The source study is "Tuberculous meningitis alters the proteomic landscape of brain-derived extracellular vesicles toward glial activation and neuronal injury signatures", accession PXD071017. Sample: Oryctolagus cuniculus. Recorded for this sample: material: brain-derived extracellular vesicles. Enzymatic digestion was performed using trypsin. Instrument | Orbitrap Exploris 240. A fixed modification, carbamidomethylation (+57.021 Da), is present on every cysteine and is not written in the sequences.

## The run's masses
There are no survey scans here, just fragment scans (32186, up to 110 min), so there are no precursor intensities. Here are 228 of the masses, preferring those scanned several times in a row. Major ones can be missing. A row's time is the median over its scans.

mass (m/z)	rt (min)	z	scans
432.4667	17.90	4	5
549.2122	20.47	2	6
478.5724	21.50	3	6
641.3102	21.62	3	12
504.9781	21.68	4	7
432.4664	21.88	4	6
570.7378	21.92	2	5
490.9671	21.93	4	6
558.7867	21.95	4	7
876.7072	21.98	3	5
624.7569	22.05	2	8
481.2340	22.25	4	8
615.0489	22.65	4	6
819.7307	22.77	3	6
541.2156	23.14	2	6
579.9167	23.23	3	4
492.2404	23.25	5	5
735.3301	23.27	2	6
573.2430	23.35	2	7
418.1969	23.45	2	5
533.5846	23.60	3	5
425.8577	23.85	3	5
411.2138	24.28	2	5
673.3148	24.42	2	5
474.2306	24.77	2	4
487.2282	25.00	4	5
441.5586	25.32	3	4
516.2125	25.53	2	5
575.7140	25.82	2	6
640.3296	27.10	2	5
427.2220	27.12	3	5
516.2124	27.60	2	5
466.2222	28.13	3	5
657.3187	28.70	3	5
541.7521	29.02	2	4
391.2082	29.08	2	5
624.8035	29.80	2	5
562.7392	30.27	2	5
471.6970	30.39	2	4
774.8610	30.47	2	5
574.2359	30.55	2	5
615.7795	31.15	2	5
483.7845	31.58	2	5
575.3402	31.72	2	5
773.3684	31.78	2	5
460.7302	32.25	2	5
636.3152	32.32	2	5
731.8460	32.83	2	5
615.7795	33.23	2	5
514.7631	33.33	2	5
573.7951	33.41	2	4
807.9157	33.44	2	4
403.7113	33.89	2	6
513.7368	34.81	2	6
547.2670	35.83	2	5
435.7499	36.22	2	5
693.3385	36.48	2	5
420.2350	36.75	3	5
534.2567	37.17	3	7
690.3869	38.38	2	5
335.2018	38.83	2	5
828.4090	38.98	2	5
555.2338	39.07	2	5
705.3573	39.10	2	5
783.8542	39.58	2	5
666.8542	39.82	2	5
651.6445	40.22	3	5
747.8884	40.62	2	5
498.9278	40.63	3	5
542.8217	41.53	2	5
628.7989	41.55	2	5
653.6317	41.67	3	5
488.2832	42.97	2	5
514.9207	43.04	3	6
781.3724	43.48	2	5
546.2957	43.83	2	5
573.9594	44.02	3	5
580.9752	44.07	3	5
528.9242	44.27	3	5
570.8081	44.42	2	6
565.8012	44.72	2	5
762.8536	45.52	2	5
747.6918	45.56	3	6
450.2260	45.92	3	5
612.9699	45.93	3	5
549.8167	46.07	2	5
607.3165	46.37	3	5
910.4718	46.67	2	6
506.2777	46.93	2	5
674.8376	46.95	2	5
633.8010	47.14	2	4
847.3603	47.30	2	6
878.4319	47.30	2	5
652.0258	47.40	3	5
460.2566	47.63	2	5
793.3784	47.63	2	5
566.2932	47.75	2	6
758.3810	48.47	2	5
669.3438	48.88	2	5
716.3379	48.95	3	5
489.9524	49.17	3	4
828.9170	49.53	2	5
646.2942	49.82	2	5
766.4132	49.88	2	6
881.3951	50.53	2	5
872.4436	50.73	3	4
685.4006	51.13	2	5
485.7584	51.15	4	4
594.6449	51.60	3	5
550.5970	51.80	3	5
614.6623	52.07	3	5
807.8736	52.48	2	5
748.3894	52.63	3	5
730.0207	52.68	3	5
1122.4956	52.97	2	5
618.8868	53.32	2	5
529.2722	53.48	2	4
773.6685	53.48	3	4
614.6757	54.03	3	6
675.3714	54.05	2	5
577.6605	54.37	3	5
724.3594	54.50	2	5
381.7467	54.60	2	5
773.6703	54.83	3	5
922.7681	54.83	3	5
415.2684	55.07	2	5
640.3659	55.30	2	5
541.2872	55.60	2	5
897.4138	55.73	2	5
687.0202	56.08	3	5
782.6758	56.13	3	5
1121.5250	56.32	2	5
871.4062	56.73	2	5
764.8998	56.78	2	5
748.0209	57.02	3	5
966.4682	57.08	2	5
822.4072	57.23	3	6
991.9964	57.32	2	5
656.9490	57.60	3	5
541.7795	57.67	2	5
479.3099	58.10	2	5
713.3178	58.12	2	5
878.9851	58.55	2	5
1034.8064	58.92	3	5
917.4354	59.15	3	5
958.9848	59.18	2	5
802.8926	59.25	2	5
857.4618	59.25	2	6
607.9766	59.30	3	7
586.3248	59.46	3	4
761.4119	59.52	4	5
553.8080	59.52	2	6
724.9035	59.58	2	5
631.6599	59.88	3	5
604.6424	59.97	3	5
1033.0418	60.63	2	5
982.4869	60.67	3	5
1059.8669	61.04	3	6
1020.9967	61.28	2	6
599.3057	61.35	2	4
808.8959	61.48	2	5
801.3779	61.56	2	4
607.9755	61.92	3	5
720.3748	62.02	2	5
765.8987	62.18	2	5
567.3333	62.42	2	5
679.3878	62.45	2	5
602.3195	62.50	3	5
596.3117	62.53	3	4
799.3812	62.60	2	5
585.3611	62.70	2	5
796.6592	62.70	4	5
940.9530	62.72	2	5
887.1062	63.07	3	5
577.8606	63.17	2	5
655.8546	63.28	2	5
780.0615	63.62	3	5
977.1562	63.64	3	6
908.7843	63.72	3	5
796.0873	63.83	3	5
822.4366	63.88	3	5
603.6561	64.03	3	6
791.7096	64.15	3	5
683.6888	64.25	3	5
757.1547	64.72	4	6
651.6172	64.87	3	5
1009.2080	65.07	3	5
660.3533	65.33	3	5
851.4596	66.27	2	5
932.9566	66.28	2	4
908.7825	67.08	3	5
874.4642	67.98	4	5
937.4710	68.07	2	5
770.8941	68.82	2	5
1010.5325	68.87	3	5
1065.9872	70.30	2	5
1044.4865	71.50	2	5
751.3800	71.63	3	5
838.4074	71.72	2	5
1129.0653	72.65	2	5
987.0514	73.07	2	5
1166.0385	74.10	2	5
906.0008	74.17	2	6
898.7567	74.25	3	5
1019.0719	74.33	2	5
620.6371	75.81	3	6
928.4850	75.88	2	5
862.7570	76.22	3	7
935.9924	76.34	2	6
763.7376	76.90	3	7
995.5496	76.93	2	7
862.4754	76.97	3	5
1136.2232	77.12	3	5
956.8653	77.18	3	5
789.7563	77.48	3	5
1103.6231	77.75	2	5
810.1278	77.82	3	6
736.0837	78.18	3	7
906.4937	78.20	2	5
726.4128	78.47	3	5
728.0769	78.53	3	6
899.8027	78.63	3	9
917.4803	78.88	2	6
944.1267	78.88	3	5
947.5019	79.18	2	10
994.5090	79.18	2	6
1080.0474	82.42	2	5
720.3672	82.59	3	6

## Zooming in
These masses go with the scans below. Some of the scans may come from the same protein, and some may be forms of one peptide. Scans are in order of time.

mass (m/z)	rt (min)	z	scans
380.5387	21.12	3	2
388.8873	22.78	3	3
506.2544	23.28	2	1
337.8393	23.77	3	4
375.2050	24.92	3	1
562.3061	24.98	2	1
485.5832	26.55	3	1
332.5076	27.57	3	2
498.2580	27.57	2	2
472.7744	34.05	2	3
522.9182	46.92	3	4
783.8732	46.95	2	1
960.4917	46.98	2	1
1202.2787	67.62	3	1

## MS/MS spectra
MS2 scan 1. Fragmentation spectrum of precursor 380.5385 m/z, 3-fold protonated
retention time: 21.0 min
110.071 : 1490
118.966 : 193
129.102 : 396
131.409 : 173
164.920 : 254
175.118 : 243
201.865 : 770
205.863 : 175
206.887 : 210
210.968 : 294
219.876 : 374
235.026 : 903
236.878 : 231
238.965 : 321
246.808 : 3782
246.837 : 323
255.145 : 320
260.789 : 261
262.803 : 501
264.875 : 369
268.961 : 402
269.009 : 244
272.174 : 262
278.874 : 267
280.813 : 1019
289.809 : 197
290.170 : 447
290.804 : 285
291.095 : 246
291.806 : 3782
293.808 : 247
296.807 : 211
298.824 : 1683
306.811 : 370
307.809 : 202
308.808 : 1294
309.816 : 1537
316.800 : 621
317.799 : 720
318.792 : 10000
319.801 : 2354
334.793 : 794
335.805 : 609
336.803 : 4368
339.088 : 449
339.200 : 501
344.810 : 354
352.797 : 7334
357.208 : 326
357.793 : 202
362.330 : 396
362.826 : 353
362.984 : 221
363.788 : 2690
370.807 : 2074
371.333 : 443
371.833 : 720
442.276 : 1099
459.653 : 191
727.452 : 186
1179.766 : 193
Proposed peptide: KM[Oxidation]GDLHAVPR (prob. 90%)
Annotated peaks: 110.07 = immonium H | 175.12 = y1 | 255.15 = y2-NH3 | 272.17 = y2 | 290.17 = y5(2+) | 442.28 = y4

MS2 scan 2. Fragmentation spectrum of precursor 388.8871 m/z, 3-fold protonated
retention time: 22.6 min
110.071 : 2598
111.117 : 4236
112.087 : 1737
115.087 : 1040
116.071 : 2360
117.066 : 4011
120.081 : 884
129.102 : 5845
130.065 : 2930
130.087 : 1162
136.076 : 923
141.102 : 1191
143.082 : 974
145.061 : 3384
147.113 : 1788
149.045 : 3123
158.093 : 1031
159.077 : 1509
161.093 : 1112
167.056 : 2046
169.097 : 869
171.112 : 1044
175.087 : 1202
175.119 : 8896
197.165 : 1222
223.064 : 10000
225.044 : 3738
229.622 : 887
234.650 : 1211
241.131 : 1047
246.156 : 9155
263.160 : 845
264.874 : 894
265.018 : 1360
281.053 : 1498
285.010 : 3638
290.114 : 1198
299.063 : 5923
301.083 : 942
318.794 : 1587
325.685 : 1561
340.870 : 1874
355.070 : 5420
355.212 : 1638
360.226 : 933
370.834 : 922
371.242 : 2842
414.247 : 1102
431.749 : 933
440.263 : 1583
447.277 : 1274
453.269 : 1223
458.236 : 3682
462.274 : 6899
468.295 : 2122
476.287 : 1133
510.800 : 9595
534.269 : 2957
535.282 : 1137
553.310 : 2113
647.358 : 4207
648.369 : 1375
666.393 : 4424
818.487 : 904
Proposed peptide: GSPTRPTPPVR (prob. 99%)
Annotated peaks: 112.09 = immonium R-NH3 | 117.07 = a2 | 145.06 = b2 | 158.09 = y1-NH3 | 175.12 = y1 | 234.65 = y4(2+) | 241.13 = b5-H2O(2+) | 340.87 = y9(3+) | 355.21 = int PTR | 371.24 = y3 | 453.27 = y8-H2O(2+) | 462.27 = y8(2+) | 468.30 = y4 | 510.80 = y9(2+) | 553.31 = int PTRPT | 666.39 = y6

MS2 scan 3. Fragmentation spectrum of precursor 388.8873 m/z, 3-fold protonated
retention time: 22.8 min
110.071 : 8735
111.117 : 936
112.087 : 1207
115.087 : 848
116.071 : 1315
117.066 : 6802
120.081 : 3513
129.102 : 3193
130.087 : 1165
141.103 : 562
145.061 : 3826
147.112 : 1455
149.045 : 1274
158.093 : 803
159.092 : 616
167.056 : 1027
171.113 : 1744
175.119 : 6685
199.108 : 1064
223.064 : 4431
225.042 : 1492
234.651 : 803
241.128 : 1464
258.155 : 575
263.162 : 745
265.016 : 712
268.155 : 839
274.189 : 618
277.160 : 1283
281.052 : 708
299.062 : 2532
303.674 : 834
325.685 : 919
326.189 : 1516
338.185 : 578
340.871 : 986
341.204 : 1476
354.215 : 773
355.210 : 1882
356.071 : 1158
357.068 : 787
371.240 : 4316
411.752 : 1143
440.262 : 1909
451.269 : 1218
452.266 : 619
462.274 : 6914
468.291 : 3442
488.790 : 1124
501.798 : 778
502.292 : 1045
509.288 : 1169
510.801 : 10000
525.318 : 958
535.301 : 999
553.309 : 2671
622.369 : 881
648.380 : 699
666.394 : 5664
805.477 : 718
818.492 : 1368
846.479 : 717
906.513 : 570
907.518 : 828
The same precursor as scan 2 and at about the same time. Recurring here: that scan's y1, y3, y4, y4(2+), y6, y8(2+), y9(2+) and y9(3+).
Proposed peptide: GSPTRPTPPVR (prob. 99%)
Annotated peaks: 112.09 = immonium R-NH3 | 117.07 = a2 | 145.06 = b2 | 158.09 = y1-NH3 | 171.11 = int PT-CO | 175.12 = y1 | 199.11 = int PT | 234.65 = y4(2+) | 241.13 = b5-H2O(2+) | 258.16 = int TR | 274.19 = y2 | 340.87 = y9(3+) | 354.22 = y3-NH3 | 355.21 = int PTR | 371.24 = y3 | 411.75 = y7(2+) | 451.27 = y4-NH3 | 462.27 = y8(2+) | 468.29 = y4 | 501.80 = y9-H2O(2+) | 502.29 = y9-NH3(2+) | 510.80 = y9(2+) | 553.31 = int PTRPT | 648.38 = y6-H2O | 666.39 = y6 | 906.51 = y8-NH3

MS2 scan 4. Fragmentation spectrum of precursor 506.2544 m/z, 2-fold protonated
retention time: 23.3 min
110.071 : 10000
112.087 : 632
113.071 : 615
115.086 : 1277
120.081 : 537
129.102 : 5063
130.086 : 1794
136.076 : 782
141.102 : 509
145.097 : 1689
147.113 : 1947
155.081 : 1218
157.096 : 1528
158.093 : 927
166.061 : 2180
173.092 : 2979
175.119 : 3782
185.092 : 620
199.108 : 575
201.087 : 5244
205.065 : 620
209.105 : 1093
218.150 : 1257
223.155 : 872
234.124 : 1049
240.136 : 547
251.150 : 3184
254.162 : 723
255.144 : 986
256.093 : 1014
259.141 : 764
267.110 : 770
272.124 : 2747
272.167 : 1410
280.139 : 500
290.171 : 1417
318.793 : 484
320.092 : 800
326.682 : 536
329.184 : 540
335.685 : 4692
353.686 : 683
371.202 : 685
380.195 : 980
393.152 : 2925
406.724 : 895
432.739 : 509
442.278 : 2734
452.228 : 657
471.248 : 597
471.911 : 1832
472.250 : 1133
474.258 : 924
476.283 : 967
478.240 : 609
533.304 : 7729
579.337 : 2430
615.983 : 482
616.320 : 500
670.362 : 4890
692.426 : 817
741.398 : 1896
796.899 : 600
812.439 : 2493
Against scan 1, this peptide measures about 128.10 Da lighter. The peaks in common include scan 1's y1, y4 and y5(2+).
Proposed peptide: M[Oxidation]GDLHAVPR (prob. 99%)
Annotated peaks: 110.07 = immonium H | 112.09 = immonium R-NH3 | 158.09 = y1-NH3 | 175.12 = y1 | 205.07 = b2 | 254.16 = y2-H2O | 255.14 = y2-NH3 | 256.09 = b3-CH4SO | 290.17 = y5(2+) | 320.09 = b3 | 432.74 = y8(2+) | 442.28 = y4 | 474.26 = parent-CH4SO(2+) | 579.34 = y5 | 692.43 = y6

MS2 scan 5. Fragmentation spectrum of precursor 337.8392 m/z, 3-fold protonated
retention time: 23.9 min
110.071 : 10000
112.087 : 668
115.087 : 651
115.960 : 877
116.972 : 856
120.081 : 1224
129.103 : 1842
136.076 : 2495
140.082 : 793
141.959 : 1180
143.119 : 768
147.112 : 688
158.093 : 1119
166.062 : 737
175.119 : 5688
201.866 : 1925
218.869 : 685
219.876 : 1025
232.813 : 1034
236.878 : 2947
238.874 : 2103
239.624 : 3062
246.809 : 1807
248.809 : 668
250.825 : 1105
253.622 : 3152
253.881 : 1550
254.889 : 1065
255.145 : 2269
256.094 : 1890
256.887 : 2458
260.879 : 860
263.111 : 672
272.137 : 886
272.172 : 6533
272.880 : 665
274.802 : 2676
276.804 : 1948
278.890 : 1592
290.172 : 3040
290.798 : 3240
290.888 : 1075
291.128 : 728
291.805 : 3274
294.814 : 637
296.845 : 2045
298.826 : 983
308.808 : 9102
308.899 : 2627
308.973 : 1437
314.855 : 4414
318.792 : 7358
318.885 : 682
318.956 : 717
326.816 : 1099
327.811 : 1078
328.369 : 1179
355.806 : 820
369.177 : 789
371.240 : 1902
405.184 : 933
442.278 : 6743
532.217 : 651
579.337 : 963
The same neutral mass as scan 4, at another charge. The peaks in common include that scan's y1, y4, y5 and y5(2+).
Proposed peptide: M[Oxidation]GDLHAVPR (prob. 99%)
Annotated peaks: 110.07 = immonium H | 112.09 = immonium R-NH3 | 158.09 = y1-NH3 | 175.12 = y1 | 255.15 = y2-NH3 | 256.09 = b3-CH4SO | 272.17 = y2 | 290.17 = y5(2+) | 369.18 = b4-CH4SO | 371.24 = y3 | 442.28 = y4 | 579.34 = y5

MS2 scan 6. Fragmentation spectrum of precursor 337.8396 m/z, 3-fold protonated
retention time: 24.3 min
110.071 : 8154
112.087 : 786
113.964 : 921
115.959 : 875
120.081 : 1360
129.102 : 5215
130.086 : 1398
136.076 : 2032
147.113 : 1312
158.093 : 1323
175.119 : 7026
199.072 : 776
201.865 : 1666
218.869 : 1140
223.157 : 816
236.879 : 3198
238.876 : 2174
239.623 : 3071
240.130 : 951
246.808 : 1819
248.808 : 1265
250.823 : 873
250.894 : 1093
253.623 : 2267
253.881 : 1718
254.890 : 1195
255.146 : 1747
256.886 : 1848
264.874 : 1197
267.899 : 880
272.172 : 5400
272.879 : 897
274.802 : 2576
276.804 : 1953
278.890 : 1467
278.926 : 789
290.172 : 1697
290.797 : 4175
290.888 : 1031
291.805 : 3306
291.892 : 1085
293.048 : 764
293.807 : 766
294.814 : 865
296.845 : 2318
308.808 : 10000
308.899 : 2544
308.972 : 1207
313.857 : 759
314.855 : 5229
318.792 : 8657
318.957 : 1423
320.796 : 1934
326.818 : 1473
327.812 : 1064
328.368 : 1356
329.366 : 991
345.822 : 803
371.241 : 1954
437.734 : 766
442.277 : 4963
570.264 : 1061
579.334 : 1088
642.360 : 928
The same precursor as scan 5 and at about the same time. Recurring here: scan 5's y1, y2, y3, y4, y5 and y5(2+).
Proposed peptide: M[Oxidation]GDLHAVPR (prob. 99%)
Annotated peaks: 110.07 = immonium H | 112.09 = immonium R-NH3 | 158.09 = y1-NH3 | 175.12 = y1 | 255.15 = y2-NH3 | 272.17 = y2 | 290.17 = y5(2+) | 371.24 = y3 | 442.28 = y4 | 579.33 = y5

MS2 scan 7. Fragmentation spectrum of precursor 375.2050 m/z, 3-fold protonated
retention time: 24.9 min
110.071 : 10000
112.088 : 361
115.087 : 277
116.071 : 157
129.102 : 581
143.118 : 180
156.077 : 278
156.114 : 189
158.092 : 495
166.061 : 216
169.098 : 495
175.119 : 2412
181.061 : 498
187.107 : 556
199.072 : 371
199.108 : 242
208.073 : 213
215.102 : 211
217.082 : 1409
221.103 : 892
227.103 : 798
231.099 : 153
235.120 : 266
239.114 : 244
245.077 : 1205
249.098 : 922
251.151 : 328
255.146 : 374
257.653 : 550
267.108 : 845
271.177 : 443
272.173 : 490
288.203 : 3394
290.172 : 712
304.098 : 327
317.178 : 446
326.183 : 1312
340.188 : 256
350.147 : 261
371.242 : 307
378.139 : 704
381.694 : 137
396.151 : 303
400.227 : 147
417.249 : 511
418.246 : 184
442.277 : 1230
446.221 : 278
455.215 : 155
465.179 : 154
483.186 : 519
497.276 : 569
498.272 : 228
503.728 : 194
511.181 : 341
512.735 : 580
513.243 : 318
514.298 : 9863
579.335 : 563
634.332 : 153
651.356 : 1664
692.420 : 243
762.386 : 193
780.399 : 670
Relative to scan 1, the neutral mass is about 16.00 Da lighter. The peaks in common include that scan's y1, y2, y4 and y5(2+).
Proposed peptide: KMGDLHAVPR (prob. 99%)
Annotated peaks: 110.07 = immonium H | 112.09 = immonium R-NH3 | 158.09 = y1-NH3 | 175.12 = y1 | 255.15 = y2-NH3 | 272.17 = y2 | 290.17 = y5(2+) | 304.10 = int MGD | 371.24 = y3 | 442.28 = y4 | 579.34 = y5 | 692.42 = y6
Further peaks fit a co-eluting peptide: VDEEHPELR (3+), giving 215.10 = b2 | 288.20 = y2 | 417.25 = y3 | 514.30 = y4 | 651.36 = y5 | 780.40 = y6

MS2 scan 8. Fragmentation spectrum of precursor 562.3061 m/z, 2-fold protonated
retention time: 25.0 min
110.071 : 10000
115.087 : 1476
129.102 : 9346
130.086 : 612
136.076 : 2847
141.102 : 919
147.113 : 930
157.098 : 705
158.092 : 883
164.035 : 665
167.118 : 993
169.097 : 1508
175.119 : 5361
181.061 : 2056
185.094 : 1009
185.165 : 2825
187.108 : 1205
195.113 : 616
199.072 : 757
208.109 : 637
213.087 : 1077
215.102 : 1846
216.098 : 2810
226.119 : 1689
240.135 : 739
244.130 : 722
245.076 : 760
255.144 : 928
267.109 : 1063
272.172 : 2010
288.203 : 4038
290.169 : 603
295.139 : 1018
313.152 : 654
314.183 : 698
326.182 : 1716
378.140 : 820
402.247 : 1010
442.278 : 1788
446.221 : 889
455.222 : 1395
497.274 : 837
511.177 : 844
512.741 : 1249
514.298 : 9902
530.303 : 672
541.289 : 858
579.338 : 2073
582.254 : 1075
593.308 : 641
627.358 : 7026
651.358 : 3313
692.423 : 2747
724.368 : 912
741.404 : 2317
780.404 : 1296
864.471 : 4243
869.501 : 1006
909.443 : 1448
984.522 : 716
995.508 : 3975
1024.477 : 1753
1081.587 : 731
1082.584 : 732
The same neutral mass as scan 7, at another charge and at about the same time. The peaks in common include that scan's y1, y2, y4, y5, y5(2+) and y6.
Proposed peptide: KMGDLHAVPR (prob. 99%)
Annotated peaks: 110.07 = immonium H | 158.09 = y1-NH3 | 175.12 = y1 | 255.14 = y2-NH3 | 272.17 = y2 | 290.17 = y5(2+) | 442.28 = y4 | 579.34 = y5 | 692.42 = y6 | 864.47 = y8 | 995.51 = y9

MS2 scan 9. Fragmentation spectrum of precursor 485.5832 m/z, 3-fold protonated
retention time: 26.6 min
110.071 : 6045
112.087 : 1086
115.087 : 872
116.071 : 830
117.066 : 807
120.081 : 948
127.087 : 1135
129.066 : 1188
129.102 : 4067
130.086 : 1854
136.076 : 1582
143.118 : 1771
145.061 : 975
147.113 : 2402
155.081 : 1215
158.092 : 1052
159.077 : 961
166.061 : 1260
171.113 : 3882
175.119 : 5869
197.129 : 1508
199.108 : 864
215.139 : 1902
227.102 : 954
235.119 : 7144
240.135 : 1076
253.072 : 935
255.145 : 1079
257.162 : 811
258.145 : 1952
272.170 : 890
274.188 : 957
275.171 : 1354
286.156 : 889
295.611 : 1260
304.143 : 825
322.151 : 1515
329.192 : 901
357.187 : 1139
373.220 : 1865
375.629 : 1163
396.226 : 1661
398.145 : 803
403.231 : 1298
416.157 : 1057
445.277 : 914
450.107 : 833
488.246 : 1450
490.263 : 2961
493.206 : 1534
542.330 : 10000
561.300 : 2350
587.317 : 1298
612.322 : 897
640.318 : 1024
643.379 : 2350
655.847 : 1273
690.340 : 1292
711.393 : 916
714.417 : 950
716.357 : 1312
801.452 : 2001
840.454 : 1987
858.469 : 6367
Proposed peptide: GSGNRPAVEVDTPR (prob. 99%)
Annotated peaks: 112.09 = immonium R-NH3 | 117.07 = a2 | 145.06 = b2 | 158.09 = y1-NH3 | 175.12 = y1 | 255.15 = y2-NH3 | 272.17 = y2 | 373.22 = y3 | 488.25 = y4 | 587.32 = y5 | 612.32 = a7 | 640.32 = b7 | 655.85 = y12(2+) | 716.36 = y6
Further peaks fit a co-eluting peptide: IGSATPGLQK (2+), giving 147.11 = y1 | 171.11 = b2 | 258.15 = b3 | 275.17 = y2 | 445.28 = y4 | 542.33 = y5 | 643.38 = y6 | 714.42 = y7 | 801.45 = y8 | 858.47 = y9

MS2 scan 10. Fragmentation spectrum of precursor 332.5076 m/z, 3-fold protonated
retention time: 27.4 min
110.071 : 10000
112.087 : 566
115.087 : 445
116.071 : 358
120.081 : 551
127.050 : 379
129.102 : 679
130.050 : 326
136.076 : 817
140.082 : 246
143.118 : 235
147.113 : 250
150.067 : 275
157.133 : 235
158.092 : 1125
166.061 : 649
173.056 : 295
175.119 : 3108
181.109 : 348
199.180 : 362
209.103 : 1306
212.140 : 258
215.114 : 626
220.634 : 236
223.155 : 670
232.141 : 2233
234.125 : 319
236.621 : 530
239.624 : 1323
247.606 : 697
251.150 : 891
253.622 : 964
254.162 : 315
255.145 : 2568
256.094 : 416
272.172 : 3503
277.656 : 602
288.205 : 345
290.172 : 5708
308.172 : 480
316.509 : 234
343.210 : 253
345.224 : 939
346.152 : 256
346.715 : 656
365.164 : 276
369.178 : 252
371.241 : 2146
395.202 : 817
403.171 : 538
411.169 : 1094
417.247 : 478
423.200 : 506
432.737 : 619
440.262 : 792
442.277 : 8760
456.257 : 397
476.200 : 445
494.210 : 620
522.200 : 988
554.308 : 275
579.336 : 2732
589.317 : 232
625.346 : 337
Against scan 4, this peptide measures about 15.99 Da lighter. Shared peaks include that scan's y1, y4, y5, y5(2+) and y8(2+).
Proposed peptide: MGDLHAVPR (prob. 99%)
Annotated peaks: 110.07 = immonium H | 112.09 = immonium R-NH3 | 158.09 = y1-NH3 | 173.06 = int GD | 175.12 = y1 | 181.11 = int HA-CO | 209.10 = int HA | 223.16 = int LH-CO | 251.15 = int LH | 254.16 = y2-H2O | 255.15 = y2-NH3 | 272.17 = y2 | 290.17 = y5(2+) | 308.17 = int HAV | 346.72 = y6(2+) | 371.24 = y3 | 423.20 = int GDLH | 432.74 = y8(2+) | 442.28 = y4 | 579.34 = y5

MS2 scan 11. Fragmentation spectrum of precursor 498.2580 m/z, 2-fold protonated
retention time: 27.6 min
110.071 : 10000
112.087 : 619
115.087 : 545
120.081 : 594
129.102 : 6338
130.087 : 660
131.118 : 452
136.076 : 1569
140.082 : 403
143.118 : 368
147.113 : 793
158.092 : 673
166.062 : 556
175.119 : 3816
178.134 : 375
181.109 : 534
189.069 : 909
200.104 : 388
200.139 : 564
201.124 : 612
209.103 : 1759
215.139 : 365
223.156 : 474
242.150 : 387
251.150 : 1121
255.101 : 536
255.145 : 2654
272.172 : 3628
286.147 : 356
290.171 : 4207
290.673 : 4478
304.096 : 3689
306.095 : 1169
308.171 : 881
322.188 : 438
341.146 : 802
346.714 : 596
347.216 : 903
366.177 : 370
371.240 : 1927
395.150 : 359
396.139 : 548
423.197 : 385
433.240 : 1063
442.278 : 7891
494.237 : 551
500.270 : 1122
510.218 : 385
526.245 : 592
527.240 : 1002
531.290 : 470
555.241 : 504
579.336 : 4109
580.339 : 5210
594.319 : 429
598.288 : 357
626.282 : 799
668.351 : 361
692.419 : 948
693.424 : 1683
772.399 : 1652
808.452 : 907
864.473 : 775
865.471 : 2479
The same neutral mass as scan 10, at another charge and at about the same time. Recurring here: scan 10's y1, y2, y3, y4, y5, y5(2+) and y6(2+).
Proposed peptide: MGDLHAVPR (prob. 99%)
Annotated peaks: 110.07 = immonium H | 112.09 = immonium R-NH3 | 158.09 = y1-NH3 | 175.12 = y1 | 181.11 = int HA-CO | 189.07 = b2 | 209.10 = int HA | 223.16 = int LH-CO | 251.15 = int LH | 255.15 = y2-NH3 | 272.17 = y2 | 290.17 = y5(2+) | 304.10 = b3 | 308.17 = int HAV | 322.19 = int LHA | 346.71 = y6(2+) | 366.18 = int DLH | 371.24 = y3 | 423.20 = int GDLH | 442.28 = y4 | 579.34 = y5 | 692.42 = y6 | 864.47 = y8

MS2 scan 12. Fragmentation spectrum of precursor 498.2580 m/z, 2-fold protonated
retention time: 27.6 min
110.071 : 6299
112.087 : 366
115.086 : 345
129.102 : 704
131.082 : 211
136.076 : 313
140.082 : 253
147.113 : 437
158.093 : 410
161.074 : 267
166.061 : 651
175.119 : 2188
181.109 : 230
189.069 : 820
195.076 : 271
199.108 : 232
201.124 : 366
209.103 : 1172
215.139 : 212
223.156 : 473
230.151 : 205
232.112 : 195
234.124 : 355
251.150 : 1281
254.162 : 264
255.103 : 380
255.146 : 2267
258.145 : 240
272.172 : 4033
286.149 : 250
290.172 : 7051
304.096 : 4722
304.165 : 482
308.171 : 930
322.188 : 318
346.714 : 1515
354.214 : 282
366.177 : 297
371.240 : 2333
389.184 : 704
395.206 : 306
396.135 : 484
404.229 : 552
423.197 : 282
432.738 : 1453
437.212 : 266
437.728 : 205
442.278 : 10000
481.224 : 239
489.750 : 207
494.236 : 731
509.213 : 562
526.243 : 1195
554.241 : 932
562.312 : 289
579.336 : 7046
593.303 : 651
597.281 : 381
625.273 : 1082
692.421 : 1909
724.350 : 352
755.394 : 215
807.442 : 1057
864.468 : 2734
The same precursor as scan 11 and at about the same time. The peaks in common include scan 11's y2, y3, y4, y5, y5(2+), y6, y6(2+) and y8.
Proposed peptide: MGDLHAVPR (prob. 99%)
Annotated peaks: 110.07 = immonium H | 112.09 = immonium R-NH3 | 158.09 = y1-NH3 | 161.07 = a2 | 175.12 = y1 | 181.11 = int HA-CO | 189.07 = b2 | 209.10 = int HA | 223.16 = int LH-CO | 251.15 = int LH | 254.16 = y2-H2O | 255.15 = y2-NH3 | 272.17 = y2 | 290.17 = y5(2+) | 304.10 = b3 | 308.17 = int HAV | 322.19 = int LHA | 346.71 = y6(2+) | 354.21 = y3-NH3 | 366.18 = int DLH | 371.24 = y3 | 404.23 = y7(2+) | 423.20 = int GDLH | 432.74 = y8(2+) | 437.21 = int DLHA | 442.28 = y4 | 489.75 = parent-NH3(2+) | 526.24 = a5 | 554.24 = b5 | 562.31 = y5-NH3 | 579.34 = y5 | 597.28 = a6 | 625.27 = b6 | 692.42 = y6 | 724.35 = b7 | 807.44 = y7 | 864.47 = y8

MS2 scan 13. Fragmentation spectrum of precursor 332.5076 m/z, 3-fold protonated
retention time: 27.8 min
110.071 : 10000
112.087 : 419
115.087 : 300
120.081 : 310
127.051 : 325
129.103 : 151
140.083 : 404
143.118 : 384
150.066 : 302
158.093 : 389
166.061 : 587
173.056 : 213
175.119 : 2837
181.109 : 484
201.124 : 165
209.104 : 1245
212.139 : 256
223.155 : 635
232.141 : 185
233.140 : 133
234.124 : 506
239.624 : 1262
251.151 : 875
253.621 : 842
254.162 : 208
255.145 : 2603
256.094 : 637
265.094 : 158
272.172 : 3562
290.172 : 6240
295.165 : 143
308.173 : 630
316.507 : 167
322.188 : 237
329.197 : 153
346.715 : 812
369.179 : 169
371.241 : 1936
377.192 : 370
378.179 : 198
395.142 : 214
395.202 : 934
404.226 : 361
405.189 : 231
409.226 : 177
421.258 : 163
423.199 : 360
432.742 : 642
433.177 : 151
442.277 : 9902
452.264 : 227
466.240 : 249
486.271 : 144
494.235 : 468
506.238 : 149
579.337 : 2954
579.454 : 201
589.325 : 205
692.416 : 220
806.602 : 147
Same precursor as scan 10 and at about the same time. The peaks in common include that scan's y1, y2, y3, y4, y5, y5(2+), y6(2+) and y8(2+).
Proposed peptide: MGDLHAVPR (prob. 99%)
Annotated peaks: 110.07 = immonium H | 112.09 = immonium R-NH3 | 158.09 = y1-NH3 | 173.06 = int GD | 175.12 = y1 | 181.11 = int HA-CO | 209.10 = int HA | 223.16 = int LH-CO | 251.15 = int LH | 254.16 = y2-H2O | 255.15 = y2-NH3 | 272.17 = y2 | 290.17 = y5(2+) | 308.17 = int HAV | 322.19 = int LHA | 346.72 = y6(2+) | 371.24 = y3 | 404.23 = y7(2+) | 421.26 = int LHAV | 423.20 = int GDLH | 432.74 = y8(2+) | 442.28 = y4 | 579.34 = y5 | 692.42 = y6

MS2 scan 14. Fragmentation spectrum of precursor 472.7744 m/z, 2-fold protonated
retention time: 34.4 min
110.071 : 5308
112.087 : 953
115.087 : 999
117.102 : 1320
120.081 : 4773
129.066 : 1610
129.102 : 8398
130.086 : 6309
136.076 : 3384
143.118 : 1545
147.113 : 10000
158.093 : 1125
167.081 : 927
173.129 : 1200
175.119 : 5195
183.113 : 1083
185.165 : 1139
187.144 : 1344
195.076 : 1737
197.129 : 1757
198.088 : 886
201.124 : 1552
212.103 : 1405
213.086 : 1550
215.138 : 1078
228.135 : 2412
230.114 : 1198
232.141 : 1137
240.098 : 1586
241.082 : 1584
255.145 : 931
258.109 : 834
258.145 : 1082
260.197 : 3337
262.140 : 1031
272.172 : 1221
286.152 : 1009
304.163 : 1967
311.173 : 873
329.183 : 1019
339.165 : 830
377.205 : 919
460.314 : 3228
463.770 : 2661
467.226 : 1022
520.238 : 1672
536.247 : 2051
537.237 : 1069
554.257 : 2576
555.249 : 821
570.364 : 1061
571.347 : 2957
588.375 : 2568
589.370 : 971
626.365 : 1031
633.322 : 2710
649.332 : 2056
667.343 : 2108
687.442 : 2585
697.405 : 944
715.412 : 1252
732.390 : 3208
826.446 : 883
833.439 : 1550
Proposed peptide: QEVQSLIK (prob. 99%)
Annotated peaks: 129.10 = y1-H2O | 130.09 = y1-NH3 | 147.11 = y1 | 230.11 = a2 | 240.10 = b2-H2O | 241.08 = b2-NH3 | 258.11 = b2 | 260.20 = y2 | 329.18 = a3 | 339.17 = b3-H2O | 460.31 = y4 | 463.77 = parent-H2O(2+) | 467.23 = b4-H2O | 554.26 = b5-H2O | 570.36 = y5-H2O | 571.35 = y5-NH3 | 588.38 = y5 | 667.34 = b6-H2O | 687.44 = y6

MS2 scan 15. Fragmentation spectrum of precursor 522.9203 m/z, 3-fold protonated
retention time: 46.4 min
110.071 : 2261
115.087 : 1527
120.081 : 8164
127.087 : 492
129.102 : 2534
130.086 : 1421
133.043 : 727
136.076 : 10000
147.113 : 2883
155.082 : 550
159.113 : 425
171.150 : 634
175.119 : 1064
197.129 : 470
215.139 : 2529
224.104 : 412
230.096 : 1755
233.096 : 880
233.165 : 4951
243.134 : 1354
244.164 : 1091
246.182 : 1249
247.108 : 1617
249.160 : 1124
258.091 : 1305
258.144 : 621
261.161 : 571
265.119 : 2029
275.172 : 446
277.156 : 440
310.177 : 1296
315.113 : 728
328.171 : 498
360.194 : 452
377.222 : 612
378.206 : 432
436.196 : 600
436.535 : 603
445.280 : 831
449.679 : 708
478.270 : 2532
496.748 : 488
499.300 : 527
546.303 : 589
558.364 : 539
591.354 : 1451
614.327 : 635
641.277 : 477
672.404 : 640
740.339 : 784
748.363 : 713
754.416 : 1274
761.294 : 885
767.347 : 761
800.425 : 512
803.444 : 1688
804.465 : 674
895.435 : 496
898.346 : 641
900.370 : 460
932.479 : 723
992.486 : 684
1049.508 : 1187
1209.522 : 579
Proposed peptide: FIPCGPFSDHVYK (prob. 99%)
Annotated peaks: 110.07 = immonium H | 120.08 = immonium F | 127.09 = int GP-CO | 129.10 = y1-H2O | 130.09 = y1-NH3 | 133.04 = immonium C(cam) | 136.08 = immonium Y | 147.11 = y1 | 155.08 = int GP | 230.10 = int PC-CO | 233.17 = a2 | 258.09 = int PC | 261.16 = b2 | 310.18 = y2 | 315.11 = int PCG | 496.75 = y8(2+) | 546.30 = y4 | 748.36 = y6 | 895.44 = y7 | 992.49 = y8 | 1049.51 = y9
Further peaks fit a co-eluting peptide: EYYITMVK (2+), giving 246.18 = y2 | 377.22 = y3 | 478.27 = y4 | 591.35 = y5 | 754.42 = y6

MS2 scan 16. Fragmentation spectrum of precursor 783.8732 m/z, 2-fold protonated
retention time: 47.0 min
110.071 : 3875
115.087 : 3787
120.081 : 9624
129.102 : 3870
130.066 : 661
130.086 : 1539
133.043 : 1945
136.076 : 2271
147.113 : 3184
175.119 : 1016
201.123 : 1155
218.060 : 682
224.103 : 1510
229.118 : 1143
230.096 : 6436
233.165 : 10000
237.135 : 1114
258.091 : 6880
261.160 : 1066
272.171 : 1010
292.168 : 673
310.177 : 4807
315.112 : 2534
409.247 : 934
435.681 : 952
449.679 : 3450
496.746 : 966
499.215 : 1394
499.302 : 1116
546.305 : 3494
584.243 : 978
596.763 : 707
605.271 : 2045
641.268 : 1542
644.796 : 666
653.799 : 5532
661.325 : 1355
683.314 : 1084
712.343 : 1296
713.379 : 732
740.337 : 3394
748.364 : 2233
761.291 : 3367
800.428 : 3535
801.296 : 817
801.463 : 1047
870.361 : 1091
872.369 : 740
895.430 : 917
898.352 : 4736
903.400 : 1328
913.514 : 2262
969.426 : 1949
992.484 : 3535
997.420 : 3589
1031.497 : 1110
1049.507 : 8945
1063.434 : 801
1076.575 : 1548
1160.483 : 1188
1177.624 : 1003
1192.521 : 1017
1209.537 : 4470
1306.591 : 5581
The same neutral mass as scan 15, at another charge. Recurring here: scan 15's y1, y2, y4, y6, y7, y8, y8(2+) and y9.
Proposed peptide: FIPCGPFSDHVYK (prob. 99%)
Annotated peaks: 110.07 = immonium H | 120.08 = immonium F | 129.10 = y1-H2O | 130.09 = y1-NH3 | 133.04 = immonium C(cam) | 136.08 = immonium Y | 147.11 = y1 | 218.06 = int CG | 230.10 = int PC-CO | 233.17 = a2 | 237.14 = int HV | 258.09 = int PC | 261.16 = b2 | 292.17 = y2-H2O | 310.18 = y2 | 315.11 = int PCG | 409.25 = y3 | 496.75 = y8(2+) | 546.31 = y4 | 584.24 = int PFSDH | 596.76 = y10-NH3(2+) | 605.27 = y10(2+) | 644.80 = y11-H2O(2+) | 653.80 = y11(2+) | 661.33 = y5 | 683.31 = int PFSDHV | 748.36 = y6 | 895.43 = y7 | 992.48 = y8 | 1031.50 = y9-H2O | 1049.51 = y9 | 1192.52 = y10-NH3 | 1209.54 = y10 | 1306.59 = y11
Further peaks fit a co-eluting peptide: VECTYISVDQVPR (2+), giving 175.12 = y1 | 229.12 = b2 | 272.17 = y2 | 499.30 = y4 | 800.43 = y7 | 913.51 = y8 | 1076.58 = y9 | 1177.62 = y10

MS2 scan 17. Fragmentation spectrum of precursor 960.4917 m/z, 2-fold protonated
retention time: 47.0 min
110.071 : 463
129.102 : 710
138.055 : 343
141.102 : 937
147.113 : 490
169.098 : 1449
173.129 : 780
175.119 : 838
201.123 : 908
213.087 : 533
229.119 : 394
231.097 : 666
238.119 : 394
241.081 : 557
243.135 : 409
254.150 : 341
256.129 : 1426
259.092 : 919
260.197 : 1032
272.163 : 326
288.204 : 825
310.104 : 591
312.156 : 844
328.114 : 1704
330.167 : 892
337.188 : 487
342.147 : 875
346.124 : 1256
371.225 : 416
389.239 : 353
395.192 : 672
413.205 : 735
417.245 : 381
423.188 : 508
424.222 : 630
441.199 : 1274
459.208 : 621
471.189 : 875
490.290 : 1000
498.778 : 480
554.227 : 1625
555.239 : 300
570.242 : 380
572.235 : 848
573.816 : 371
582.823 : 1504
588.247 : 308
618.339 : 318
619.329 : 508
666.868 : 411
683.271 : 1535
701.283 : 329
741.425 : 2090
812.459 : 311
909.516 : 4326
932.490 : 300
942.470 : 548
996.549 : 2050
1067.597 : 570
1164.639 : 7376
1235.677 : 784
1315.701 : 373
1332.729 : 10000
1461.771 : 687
Proposed peptide: EESLEPAPASPAPAGVEIR (prob. 99%)
Annotated peaks: 141.10 = int PA-CO | 169.10 = int PA | 173.13 = int SL-CO | 175.12 = y1 | 201.12 = int SL | 229.12 = int VE | 231.10 = a2 | 238.12 = int PAS-H2O | 241.08 = b2-H2O | 243.14 = int LE | 256.13 = int PAS | 259.09 = b2 | 288.20 = y2 | 312.16 = int ESL-H2O | 328.11 = b3-H2O | 330.17 = int ESL | 337.19 = int PAPA | 346.12 = b3 | 395.19 = int EPAP | 417.25 = y3 | 424.22 = int PAPAS | 441.20 = b4-H2O | 459.21 = b4 | 498.78 = y10(2+) | 570.24 = b5-H2O | 573.82 = y12-H2O(2+) | 582.82 = y12(2+) | 588.25 = b5 | 618.34 = y13(2+) | 666.87 = y14(2+) | 741.43 = y7 | 812.46 = y8 | 909.52 = y9 | 996.55 = y10 | 1164.64 = y12 | 1235.68 = y13 | 1315.70 = y14-NH3 | 1332.73 = y14 | 1461.77 = y15

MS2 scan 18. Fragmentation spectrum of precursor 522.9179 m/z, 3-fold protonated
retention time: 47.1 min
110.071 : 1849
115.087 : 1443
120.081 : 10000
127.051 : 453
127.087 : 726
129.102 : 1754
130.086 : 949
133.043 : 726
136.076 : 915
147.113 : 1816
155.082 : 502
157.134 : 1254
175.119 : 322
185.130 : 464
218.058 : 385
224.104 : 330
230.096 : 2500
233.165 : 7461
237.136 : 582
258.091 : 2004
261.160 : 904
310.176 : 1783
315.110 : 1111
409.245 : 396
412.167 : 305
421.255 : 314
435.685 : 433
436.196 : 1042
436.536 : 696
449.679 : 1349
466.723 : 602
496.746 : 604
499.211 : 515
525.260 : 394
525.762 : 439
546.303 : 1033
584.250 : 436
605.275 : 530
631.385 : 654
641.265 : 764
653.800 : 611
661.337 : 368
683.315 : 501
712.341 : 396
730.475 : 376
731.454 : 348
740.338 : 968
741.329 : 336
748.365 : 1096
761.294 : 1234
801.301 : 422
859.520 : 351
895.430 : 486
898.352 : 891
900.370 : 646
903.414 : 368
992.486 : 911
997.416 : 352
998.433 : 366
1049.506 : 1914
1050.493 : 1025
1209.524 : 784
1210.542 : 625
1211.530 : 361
Same neutral mass as scan 16, in a different charge state and at about the same time. The peaks in common include that scan's y5, y6, y7, y8, y8(2+), y9, y10(2+) and y11(2+).
Proposed peptide: FIPCGPFSDHVYK (prob. 99%)
Annotated peaks: 110.07 = immonium H | 120.08 = immonium F | 127.09 = int GP-CO | 129.10 = y1-H2O | 130.09 = y1-NH3 | 133.04 = immonium C(cam) | 136.08 = immonium Y | 147.11 = y1 | 155.08 = int GP | 218.06 = int CG | 230.10 = int PC-CO | 233.17 = a2 | 237.14 = int HV | 258.09 = int PC | 261.16 = b2 | 310.18 = y2 | 315.11 = int PCG | 409.25 = y3 | 412.17 = int PCGP | 496.75 = y8(2+) | 525.26 = y9(2+) | 525.76 = y9(2+)+i | 546.30 = y4 | 584.25 = int PFSDH | 605.28 = y10(2+) | 653.80 = y11(2+) | 661.34 = y5 | 683.32 = int PFSDHV | 748.37 = y6 | 895.43 = y7 | 992.49 = y8 | 1049.51 = y9

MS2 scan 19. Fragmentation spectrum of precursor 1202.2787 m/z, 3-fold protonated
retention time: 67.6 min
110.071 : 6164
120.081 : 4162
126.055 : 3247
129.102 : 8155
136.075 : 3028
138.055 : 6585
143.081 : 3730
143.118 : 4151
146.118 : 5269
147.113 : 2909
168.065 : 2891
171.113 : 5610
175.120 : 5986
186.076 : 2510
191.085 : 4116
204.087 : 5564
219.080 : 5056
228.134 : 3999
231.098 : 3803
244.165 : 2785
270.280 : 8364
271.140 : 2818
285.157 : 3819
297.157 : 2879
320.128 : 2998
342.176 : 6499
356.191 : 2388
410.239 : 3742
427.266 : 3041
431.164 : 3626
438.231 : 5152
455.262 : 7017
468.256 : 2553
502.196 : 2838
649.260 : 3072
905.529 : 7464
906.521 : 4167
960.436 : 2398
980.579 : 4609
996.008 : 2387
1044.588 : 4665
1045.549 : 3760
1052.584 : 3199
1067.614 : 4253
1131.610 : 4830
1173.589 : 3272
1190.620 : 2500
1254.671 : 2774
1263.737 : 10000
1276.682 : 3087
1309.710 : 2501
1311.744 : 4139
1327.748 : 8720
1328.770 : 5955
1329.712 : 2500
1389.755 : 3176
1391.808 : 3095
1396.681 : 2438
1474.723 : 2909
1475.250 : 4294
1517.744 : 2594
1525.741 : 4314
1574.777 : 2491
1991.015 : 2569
Proposed peptide: unassigned

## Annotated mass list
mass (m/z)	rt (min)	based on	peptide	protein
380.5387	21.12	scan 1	KM[Oxidation]GDLHAVPR	DPYSL3
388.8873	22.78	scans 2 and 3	GSPTRPTPPVR	DPYSL3
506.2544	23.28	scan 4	M[Oxidation]GDLHAVPR	DPYSL3
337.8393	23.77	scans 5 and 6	M[Oxidation]GDLHAVPR	DPYSL3
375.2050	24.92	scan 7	KMGDLHAVPR	DPYSL3
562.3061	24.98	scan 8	KMGDLHAVPR	DPYSL3
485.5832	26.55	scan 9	GSGNRPAVEVDTPR	DPYSL3
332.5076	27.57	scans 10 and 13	MGDLHAVPR	DPYSL3
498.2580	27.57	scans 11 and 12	MGDLHAVPR	DPYSL3
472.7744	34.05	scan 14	QEVQSLIK	DPYSL3
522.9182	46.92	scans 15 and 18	FIPCGPFSDHVYK	DPYSL3
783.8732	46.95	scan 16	FIPCGPFSDHVYK	DPYSL3
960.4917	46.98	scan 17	EESLEPAPASPAPAGVEIR	DPYSL3
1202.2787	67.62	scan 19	not assigned	-

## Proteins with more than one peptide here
- Scans 1, 2, 3, 4, 5, 6, 7, 8, 9, 10, 11, 12, 13, 14, 15, 16, 17 and 18: 7 peptides of Dihydropyrimidinase like 3 (DPYSL3, A0A5F9DCV7). These scans cover residues 74-87, 93-111, 264-271, 582-594, 601-610 and 635-645 of its 690 residues.